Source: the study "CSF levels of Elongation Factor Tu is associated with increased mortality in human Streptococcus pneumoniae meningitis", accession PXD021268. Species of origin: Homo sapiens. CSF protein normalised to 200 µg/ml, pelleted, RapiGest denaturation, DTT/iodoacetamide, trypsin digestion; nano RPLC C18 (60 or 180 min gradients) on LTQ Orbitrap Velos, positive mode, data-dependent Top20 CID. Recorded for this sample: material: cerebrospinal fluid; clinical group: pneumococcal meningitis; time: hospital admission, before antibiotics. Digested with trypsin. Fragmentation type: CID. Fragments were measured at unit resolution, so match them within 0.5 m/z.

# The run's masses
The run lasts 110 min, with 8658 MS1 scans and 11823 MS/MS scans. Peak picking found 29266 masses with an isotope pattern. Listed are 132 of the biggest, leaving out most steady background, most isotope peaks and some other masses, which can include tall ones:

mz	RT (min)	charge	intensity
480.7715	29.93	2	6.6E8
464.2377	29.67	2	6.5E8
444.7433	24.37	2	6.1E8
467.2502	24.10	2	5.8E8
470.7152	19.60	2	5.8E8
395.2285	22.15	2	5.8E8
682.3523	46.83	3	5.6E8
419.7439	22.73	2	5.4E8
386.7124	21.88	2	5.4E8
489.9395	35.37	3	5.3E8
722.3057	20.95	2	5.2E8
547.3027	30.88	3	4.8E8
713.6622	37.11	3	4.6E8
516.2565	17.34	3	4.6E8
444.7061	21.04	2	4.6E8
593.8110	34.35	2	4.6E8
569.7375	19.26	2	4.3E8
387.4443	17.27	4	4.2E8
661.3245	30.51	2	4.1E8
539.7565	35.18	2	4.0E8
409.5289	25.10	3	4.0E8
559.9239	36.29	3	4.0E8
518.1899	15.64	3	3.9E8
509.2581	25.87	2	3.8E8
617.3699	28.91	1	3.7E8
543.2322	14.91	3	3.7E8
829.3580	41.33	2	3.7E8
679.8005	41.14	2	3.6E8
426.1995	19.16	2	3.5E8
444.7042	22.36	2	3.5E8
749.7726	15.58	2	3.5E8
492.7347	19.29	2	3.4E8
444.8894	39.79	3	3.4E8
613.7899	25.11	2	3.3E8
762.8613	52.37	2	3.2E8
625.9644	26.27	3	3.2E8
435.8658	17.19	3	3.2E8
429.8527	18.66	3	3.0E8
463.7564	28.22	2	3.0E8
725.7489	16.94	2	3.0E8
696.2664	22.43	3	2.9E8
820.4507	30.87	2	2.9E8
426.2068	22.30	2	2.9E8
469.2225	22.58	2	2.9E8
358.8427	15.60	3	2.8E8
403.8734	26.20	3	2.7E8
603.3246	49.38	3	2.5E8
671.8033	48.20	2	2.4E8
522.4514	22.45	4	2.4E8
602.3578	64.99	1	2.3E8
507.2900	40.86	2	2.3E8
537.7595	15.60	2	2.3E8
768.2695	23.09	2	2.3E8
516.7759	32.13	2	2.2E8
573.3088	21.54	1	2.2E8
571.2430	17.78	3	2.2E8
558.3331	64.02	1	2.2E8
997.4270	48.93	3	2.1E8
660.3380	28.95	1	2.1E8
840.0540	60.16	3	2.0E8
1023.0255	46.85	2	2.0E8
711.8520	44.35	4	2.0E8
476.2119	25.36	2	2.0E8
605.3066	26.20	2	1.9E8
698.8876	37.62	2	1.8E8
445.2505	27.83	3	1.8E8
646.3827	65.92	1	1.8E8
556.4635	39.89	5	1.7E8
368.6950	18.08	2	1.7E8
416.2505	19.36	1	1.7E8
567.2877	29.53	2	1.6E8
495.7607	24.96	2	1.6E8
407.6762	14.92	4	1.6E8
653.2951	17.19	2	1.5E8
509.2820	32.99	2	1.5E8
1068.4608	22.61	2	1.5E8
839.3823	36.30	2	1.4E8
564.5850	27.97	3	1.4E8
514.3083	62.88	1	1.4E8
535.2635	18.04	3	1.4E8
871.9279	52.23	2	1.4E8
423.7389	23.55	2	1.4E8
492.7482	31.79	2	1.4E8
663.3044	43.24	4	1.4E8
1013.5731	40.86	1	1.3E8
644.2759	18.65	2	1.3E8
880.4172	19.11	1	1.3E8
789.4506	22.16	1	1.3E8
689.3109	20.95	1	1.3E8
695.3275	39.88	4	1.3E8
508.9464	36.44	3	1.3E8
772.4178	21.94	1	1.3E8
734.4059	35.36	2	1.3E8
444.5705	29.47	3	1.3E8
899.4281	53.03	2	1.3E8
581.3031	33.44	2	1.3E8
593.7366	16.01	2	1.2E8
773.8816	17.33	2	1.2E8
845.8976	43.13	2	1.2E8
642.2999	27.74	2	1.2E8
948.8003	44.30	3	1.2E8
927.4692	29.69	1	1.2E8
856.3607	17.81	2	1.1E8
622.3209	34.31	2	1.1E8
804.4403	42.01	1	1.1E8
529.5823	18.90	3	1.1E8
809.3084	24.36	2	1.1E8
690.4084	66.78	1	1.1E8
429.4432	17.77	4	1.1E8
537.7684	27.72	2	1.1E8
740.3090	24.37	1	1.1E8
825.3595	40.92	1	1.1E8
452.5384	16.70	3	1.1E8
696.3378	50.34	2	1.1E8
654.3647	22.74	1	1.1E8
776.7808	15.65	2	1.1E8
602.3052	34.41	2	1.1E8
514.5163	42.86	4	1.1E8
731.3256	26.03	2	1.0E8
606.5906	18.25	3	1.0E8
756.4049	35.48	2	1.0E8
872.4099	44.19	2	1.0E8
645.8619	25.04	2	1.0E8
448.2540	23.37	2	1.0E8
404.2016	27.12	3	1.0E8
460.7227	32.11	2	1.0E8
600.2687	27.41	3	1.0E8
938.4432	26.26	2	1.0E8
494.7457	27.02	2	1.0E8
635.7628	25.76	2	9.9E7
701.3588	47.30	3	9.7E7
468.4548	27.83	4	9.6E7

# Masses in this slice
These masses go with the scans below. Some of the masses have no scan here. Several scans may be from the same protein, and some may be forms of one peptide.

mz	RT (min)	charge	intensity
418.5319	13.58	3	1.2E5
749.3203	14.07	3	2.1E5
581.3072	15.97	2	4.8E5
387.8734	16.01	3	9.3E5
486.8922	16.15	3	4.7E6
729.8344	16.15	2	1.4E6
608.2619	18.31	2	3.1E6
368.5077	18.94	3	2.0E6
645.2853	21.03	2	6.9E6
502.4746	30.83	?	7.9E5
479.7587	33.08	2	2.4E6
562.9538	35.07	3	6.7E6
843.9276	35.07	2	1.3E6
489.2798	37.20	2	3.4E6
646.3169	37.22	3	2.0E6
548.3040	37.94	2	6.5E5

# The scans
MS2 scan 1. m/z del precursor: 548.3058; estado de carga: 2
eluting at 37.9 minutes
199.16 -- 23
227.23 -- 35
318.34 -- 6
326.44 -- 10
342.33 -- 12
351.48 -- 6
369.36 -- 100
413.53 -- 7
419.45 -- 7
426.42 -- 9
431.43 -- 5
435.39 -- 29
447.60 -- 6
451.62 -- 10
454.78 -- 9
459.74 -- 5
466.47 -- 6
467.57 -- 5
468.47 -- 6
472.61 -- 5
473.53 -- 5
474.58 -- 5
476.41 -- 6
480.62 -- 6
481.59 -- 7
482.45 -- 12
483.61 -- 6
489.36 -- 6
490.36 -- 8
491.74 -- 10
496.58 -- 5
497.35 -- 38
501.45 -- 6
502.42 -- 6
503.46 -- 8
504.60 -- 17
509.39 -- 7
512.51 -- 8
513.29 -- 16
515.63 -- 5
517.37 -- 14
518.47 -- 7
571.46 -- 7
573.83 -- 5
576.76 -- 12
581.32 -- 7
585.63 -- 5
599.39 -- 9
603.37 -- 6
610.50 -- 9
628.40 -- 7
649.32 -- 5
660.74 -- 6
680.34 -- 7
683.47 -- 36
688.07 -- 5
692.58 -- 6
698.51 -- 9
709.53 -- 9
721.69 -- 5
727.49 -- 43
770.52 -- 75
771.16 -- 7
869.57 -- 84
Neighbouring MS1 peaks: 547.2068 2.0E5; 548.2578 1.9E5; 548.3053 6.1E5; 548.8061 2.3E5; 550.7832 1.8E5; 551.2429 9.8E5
Candidate peptides: {"LLVSWQPPR": "99%"}
Identified fragments:
- 199.16: a_2
- 227.23: b_2
- 326.44: b_3
- 342.33: y_5^2+
- 369.36: y_3
- 426.42: y_7-H2O^2+
- 435.39: y_7^2+
- 497.35: y_4
- 571.46: a_5
- 599.39: b_5
- 683.47: y_5
- 709.53: b_6-H2O
- 727.49: b_6
- 770.52: y_6
- 869.57: y_7

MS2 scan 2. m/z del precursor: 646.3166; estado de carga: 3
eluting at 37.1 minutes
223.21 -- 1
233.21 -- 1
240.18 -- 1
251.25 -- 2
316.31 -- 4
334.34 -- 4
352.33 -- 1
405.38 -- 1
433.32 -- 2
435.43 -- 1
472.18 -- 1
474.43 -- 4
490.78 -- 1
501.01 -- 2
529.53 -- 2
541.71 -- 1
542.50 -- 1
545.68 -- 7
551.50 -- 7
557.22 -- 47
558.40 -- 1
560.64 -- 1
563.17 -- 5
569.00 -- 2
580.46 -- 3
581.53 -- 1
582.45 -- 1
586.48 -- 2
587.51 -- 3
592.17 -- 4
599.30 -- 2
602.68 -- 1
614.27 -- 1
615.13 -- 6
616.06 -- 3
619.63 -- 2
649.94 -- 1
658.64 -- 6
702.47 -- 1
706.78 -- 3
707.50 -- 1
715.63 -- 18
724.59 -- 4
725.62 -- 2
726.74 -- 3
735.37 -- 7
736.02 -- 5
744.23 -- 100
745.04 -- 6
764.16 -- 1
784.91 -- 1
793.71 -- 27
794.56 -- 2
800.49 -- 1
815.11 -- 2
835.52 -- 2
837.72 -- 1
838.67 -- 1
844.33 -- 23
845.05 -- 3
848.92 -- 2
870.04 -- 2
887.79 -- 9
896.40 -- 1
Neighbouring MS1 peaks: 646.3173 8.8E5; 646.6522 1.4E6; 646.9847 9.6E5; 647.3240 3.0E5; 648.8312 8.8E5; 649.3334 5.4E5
Candidate peptides: {"YSTVGNSNNYLHLSVLR": "99%"}
Identified fragments:
- 433.32: b_4-H2O
- 474.43: y_4
- 501.01: y_8^2+
- 587.51: y_5
- 615.13: y_10^2+
- 658.64: y_11^2+
- 715.63: y_12^2+
- 724.59: y_6
- 725.62: y_6 13C
- 744.23: y_13^2+
- 793.71: y_14^2+
- 844.33: y_15^2+
- 887.79: y_16^2+

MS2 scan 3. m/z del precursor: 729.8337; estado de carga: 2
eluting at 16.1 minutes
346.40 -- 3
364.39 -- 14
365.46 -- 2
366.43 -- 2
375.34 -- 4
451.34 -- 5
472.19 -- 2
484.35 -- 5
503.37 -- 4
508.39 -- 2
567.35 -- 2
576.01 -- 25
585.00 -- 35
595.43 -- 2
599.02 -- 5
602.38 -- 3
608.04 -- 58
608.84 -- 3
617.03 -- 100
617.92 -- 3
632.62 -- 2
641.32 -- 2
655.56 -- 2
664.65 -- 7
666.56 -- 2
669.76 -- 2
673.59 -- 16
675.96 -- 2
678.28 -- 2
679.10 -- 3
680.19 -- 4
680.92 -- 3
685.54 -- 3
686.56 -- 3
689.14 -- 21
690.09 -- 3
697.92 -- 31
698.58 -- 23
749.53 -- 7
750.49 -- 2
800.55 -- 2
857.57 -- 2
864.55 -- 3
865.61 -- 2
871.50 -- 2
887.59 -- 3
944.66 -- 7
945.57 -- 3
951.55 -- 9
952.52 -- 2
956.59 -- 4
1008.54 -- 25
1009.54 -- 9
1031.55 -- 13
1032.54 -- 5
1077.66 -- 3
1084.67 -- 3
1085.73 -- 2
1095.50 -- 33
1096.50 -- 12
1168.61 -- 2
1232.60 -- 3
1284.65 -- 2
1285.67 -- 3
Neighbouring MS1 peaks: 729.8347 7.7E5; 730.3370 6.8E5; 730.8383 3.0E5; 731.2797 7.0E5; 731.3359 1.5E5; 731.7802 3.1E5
Candidate peptides: {"ILHSGSDM[+15.9949]VQAER": "99%"}
Identified fragments:
- 346.40: b_3-H2O
- 364.39: b_3
- 365.46: b_3 13C
- 375.34: y_3
- 451.34: b_4
- 503.37: y_4
- 508.39: b_5
- 595.43: b_6
- 602.38: y_5
- 608.04: y_11-H2O^2+
- 617.03: y_11^2+
- 673.59: y_12^2+
- 749.53: y_6
- 750.49: y_6 13C
- 857.57: b_8
- 864.55: y_7
- 865.61: y_7 13C
- 951.55: y_8
- 952.52: y_8 13C
- 956.59: b_9
- 1008.54: y_9
- 1009.54: y_9 13C
- 1077.66: y_10-H2O
- 1084.67: b_10
- 1085.73: b_10 13C
- 1095.50: y_10
- 1096.50: y_10 13C
- 1232.60: y_11
- 1284.65: b_12

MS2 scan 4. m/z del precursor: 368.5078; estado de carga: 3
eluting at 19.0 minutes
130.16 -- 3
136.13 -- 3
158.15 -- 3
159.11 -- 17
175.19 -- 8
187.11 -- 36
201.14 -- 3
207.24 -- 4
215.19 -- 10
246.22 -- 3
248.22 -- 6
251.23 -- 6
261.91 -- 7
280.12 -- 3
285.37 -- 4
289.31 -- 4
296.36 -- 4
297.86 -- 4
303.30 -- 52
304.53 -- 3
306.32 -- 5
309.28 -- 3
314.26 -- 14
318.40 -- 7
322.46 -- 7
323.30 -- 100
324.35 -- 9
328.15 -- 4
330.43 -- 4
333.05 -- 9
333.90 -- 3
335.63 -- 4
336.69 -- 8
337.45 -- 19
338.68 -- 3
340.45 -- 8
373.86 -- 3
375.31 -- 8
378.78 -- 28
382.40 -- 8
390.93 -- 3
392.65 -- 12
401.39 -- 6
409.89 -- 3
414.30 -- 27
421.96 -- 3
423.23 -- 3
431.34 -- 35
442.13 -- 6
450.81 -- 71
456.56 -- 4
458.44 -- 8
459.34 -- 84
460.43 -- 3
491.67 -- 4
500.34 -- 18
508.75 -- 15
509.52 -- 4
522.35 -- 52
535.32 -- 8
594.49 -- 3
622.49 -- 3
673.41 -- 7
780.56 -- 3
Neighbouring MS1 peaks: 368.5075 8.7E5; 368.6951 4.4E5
Candidate peptides: {"SPEKC[+57.0215]AQQR": "75%"}
Identified fragments:
- 175.19: y_1
- 303.30: y_2
- 314.26: b_3
- 337.45: b_6^2+
- 392.65: b_7-H2O^2+ or b_7-NH3^2+
- 401.39: b_7^2+
- 414.30: y_3-NH3
- 431.34: y_3
- 508.75: y_8^2+
- 673.41: b_6

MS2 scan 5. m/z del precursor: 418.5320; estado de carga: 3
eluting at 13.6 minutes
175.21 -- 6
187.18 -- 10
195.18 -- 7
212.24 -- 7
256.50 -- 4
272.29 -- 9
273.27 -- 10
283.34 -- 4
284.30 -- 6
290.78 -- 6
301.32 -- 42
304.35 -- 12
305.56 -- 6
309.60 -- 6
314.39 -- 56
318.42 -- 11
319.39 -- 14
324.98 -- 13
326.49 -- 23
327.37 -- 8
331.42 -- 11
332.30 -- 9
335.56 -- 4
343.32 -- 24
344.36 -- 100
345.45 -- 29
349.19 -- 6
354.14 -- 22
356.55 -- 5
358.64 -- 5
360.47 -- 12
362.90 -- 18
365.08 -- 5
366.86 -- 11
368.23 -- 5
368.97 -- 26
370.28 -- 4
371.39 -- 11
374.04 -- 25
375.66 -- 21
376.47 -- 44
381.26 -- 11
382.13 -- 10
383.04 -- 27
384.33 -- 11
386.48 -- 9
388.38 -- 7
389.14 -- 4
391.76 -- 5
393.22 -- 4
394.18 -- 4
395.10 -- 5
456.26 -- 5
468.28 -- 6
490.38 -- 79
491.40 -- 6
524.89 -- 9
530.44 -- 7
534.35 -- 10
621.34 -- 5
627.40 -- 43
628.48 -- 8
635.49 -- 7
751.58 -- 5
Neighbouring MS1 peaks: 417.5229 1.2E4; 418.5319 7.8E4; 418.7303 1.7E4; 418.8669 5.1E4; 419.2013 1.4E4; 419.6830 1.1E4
Candidate peptides: {"SGRDPNHFRPA": "95%"}
Identified fragments:
- 187.18: y_2
- 273.27: a_3
- 283.34: b_3-H2O
- 301.32: b_3
- 314.39: y_5^2+ or b_6^2+
- 343.32: y_3
- 371.39: y_6^2+
- 383.04: b_7^2+
- 456.26: b_8^2+
- 490.38: y_4
- 491.40: y_4 13C
- 534.35: b_9^2+
- 627.40: y_5 or b_6

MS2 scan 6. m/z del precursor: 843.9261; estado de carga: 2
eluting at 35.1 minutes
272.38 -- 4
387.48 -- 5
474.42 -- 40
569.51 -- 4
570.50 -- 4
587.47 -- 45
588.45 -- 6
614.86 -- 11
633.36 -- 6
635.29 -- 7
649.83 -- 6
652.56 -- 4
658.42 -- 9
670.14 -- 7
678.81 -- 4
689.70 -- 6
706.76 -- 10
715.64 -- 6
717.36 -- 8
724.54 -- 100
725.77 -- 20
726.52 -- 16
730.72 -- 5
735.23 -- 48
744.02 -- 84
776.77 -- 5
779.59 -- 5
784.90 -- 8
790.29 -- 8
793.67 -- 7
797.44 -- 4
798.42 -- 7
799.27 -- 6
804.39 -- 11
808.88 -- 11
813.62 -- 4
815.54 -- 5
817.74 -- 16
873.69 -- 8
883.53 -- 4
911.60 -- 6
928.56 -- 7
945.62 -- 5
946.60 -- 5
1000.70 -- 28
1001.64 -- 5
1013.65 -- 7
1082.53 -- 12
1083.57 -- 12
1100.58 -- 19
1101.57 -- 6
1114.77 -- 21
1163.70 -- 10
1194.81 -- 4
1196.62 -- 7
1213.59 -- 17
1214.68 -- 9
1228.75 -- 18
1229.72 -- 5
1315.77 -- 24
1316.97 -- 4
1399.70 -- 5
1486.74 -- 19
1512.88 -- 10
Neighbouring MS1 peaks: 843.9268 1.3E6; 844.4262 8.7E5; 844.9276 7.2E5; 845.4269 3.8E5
Compared with scan 2, the neutral mass is about 250.09 Da lighter. Recurring here: that scan's y_4, y_5, y_6, y_10^2+, y_11^2+, y_12^2+, y_13^2+ and y_14^2+.
Candidate peptides: {"TVGNSNNYLHLSVLR": "99%"}
Identified fragments:
- 387.48: y_3
- 474.42: y_4
- 569.51: y_5-H2O
- 587.47: y_5
- 588.45: y_5 13C
- 614.86: y_10^2+
- 658.42: y_11^2+
- 715.64: y_12^2+
- 724.54: y_6
- 735.23: y_13-H2O^2+
- 744.02: y_13^2+
- 793.67: y_14^2+
- 945.62: b_9-H2O
- 946.60: b_9-NH3
- 1000.70: y_8
- 1001.64: y_8 13C
- 1082.53: b_10-H2O
- 1083.57: b_10-NH3
- 1100.58: b_10
- 1101.57: b_10 13C
- 1114.77: y_9
- 1196.62: b_11-NH3
- 1213.59: b_11
- 1214.68: b_11 13C
- 1228.75: y_10
- 1229.72: y_10 13C
- 1315.77: y_11
- 1399.70: b_13
- 1486.74: y_13
- 1512.88: b_14

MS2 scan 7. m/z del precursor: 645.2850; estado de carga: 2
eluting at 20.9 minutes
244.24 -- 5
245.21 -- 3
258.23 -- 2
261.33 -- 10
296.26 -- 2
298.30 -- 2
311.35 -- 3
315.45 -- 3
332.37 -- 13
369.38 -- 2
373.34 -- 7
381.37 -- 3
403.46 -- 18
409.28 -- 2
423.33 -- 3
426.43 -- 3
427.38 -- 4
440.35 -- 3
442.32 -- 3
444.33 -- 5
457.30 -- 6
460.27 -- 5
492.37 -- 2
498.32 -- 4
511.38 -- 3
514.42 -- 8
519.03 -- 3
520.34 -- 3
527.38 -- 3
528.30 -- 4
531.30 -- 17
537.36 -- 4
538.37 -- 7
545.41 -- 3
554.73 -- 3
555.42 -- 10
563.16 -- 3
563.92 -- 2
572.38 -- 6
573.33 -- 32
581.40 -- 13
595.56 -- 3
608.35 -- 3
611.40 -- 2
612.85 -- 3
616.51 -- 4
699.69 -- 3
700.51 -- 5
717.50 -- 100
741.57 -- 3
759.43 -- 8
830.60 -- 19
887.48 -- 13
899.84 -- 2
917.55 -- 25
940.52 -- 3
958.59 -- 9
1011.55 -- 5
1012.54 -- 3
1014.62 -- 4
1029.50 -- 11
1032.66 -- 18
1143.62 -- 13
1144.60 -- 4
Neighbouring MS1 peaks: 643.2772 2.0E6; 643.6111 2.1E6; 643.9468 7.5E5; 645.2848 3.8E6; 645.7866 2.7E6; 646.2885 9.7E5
Candidate peptides: {"GAEDSLADQAANK": "99%"}
Identified fragments:
- 244.24: y_2-NH3
- 258.23: b_3
- 261.33: y_2
- 332.37: y_3
- 373.34: b_4
- 403.46: y_4
- 442.32: b_5-H2O
- 460.27: b_5
- 514.42: y_5-NH3
- 531.30: y_5
- 545.41: a_6
- 555.42: b_6-H2O
- 573.33: b_6
- 581.40: y_11^2+
- 700.51: y_7-NH3
- 717.50: y_7
- 759.43: b_8
- 830.60: y_8
- 887.48: b_9
- 917.55: y_9
- 940.52: b_10-H2O
- 958.59: b_10
- 1011.55: b_11-H2O
- 1014.62: y_10-H2O
- 1029.50: b_11
- 1032.66: y_10
- 1143.62: b_12

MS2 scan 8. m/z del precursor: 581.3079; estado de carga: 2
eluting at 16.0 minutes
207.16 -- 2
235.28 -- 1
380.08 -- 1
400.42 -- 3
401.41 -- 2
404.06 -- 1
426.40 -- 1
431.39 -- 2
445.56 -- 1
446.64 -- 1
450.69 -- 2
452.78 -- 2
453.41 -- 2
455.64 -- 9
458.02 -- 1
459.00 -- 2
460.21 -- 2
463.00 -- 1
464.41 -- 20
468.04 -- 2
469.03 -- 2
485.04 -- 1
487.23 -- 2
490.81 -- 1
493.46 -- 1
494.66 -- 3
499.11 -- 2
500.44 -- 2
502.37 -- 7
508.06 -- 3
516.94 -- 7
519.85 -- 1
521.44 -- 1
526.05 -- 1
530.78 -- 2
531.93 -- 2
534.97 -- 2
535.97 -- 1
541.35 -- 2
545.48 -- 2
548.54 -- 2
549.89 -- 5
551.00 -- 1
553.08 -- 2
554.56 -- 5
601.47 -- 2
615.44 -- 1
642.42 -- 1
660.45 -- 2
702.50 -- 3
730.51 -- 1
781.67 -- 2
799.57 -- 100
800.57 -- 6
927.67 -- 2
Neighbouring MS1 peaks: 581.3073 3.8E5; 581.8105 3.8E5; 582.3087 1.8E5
Candidate peptides: {"SFKPTVAQQR": "99%"}
Identified fragments:
- 207.16: a_2
- 400.42: y_7^2+
- 455.64: y_8-H2O^2+
- 464.41: y_8^2+
- 502.37: y_4
- 702.50: y_6
- 781.67: y_7-H2O
- 799.57: y_7
- 800.57: y_7 13C
- 927.67: y_8

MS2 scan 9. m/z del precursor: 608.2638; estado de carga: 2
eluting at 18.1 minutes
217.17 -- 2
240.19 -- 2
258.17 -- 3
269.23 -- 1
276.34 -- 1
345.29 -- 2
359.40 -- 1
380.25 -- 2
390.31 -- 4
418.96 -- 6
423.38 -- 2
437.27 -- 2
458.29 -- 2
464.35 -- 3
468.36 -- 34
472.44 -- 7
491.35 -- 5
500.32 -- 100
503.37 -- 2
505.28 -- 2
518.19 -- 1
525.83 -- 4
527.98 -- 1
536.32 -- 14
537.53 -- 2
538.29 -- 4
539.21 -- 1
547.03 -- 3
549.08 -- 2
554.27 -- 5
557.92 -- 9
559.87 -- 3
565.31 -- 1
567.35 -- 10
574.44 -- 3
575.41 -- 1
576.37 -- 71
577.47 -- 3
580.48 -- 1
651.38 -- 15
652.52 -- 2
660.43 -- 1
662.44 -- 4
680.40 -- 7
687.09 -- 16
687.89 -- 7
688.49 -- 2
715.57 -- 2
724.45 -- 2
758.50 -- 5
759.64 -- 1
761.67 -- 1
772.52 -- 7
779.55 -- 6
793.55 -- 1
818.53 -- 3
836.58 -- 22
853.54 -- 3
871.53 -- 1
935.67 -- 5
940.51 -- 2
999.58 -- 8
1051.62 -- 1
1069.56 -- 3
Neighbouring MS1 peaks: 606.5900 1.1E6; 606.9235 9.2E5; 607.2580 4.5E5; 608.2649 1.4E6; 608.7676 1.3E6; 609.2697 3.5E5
Candidate peptides: {"TDYGKDLM[+15.9949]EK": "99%"}
Identified fragments:
- 258.17: y_2-H2O
- 390.31: y_6^2+
- 418.96: y_7^2+
- 423.38: y_3
- 491.35: y_8-H2O^2+
- 500.32: y_8^2+
- 536.32: y_4
- 557.92: y_9^2+
- 651.38: y_5
- 652.52: y_5 13C
- 662.44: b_6-H2O
- 680.40: b_6
- 779.55: y_6
- 818.53: y_7-H2O
- 836.58: y_7
- 999.58: y_8
- 1069.56: b_9

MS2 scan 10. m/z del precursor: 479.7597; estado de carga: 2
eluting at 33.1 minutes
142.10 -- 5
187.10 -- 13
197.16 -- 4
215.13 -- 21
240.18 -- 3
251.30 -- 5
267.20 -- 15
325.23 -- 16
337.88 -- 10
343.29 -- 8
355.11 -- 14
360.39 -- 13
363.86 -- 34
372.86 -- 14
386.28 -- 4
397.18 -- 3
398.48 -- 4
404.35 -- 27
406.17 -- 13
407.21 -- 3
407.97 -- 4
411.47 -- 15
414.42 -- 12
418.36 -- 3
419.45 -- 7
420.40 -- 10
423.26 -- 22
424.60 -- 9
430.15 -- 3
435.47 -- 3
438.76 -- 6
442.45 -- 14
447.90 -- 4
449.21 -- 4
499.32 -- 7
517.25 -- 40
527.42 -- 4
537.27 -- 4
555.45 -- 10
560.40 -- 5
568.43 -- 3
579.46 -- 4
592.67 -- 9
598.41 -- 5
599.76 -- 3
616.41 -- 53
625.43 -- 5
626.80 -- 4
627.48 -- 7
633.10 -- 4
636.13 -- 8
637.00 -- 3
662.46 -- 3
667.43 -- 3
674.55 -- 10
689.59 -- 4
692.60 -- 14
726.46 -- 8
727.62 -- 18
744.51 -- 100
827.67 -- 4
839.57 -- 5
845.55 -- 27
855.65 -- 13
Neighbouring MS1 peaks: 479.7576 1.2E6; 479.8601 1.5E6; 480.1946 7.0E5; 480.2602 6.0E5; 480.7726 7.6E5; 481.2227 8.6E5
Candidate peptides: {"ITQVLHFT": "99%"}
Identified fragments:
- 187.10: a_2
- 197.16: b_2-H2O
- 215.13: b_2
- 267.20: y_2
- 325.23: b_3-H2O
- 343.29: b_3
- 363.86: y_6-H2O^2+
- 372.86: y_6^2+
- 386.28: y_3-H2O
- 404.35: y_3
- 414.42: y_7-H2O^2+ or a_4
- 420.40: b_7^2+
- 423.26: y_7^2+
- 442.45: b_4
- 499.32: y_4-H2O
- 517.25: y_4
- 527.42: a_5
- 555.45: b_5
- 598.41: y_5-H2O
- 616.41: y_5
- 674.55: b_6-H2O
- 692.60: b_6
- 726.46: y_6-H2O
- 744.51: y_6
- 839.57: b_7
- 845.55: y_7

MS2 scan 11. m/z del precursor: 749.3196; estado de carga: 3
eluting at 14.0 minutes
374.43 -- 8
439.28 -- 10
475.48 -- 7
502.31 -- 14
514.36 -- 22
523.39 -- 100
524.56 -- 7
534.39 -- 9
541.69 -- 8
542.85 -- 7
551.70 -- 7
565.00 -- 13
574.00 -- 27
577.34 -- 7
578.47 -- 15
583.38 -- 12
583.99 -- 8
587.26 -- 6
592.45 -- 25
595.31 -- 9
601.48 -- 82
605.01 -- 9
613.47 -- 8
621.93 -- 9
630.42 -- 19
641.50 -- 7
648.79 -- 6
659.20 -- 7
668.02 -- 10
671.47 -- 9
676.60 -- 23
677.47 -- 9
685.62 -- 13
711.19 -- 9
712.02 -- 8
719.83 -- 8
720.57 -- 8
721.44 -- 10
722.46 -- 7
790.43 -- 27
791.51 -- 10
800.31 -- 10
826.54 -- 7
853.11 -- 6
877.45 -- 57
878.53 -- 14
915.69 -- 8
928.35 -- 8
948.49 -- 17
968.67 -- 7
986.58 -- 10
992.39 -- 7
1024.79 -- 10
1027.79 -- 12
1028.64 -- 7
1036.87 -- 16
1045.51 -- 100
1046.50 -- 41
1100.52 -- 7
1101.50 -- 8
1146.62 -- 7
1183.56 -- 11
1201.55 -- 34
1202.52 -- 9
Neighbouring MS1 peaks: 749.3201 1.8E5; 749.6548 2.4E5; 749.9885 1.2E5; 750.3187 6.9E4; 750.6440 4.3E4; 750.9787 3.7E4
Candidate peptides: {"VVSHTAGSSC[+57.0215]NTPASC[+57.0215]QQQAR": "99%"}
Identified fragments:
- 439.28: y_7^2+
- 502.31: y_4
- 523.39: y_9^2+
- 565.00: y_10-H2O^2+
- 574.00: y_10^2+
- 577.34: b_6-H2O
- 592.45: b_12-H2O^2+
- 595.31: b_6
- 601.48: b_12^2+
- 621.93: y_11-H2O^2+
- 630.42: y_5
- 676.60: b_14-H2O^2+
- 685.62: b_14^2+
- 711.19: y_12^2+
- 719.83: b_15-H2O^2+
- 721.44: b_8-H2O
- 790.43: y_6
- 791.51: y_6 13C
- 877.45: y_7
- 878.53: y_7 13C
- 948.49: y_8
- 986.58: b_10
- 1024.79: y_19^2+
- 1045.51: y_9
- 1046.50: y_9 13C
- 1100.52: b_11
- 1146.62: y_10
- 1183.56: b_12-H2O
- 1201.55: b_12
- 1202.52: b_12 13C

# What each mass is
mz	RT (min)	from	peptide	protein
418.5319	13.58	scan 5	SGRDPNHFRPA	SAA2
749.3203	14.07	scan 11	VVSHTAGSSC[+57.0215]NTPASC[+57.0215]QQQAR	PGLYRP1
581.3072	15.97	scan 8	SFKPTVAQQR	ITIH2
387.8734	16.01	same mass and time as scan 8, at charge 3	SFKPTVAQQR	ITIH2
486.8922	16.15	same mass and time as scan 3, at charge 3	ILHSGSDM[+15.9949]VQAER	C3
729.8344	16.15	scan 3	ILHSGSDM[+15.9949]VQAER	C3
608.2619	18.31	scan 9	TDYGKDLM[+15.9949]EK	APOA2
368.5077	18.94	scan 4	SPEKC[+57.0215]AQQR (uncertain)	-
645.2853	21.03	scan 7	GAEDSLADQAANK	SAA2
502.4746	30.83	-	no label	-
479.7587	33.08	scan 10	ITQVLHFT	C4B (or a close relative)
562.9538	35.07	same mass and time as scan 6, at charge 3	TVGNSNNYLHLSVLR	C3
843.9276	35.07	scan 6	TVGNSNNYLHLSVLR	C3
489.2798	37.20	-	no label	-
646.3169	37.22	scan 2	YSTVGNSNNYLHLSVLR	C3
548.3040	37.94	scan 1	LLVSWQPPR	FN1

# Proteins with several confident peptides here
- Scans 2, 3 and 6: 3 peptides of Complement C3 (C3, P01024). These scans cover residues 331-343 and 446-462 of its 1663 residues.
- Scans 5 and 7: 2 peptides of Serum amyloid A-2 protein (SAA2, P0DJI9). These scans cover residues 90-102 and 106-116 of its 122 residues.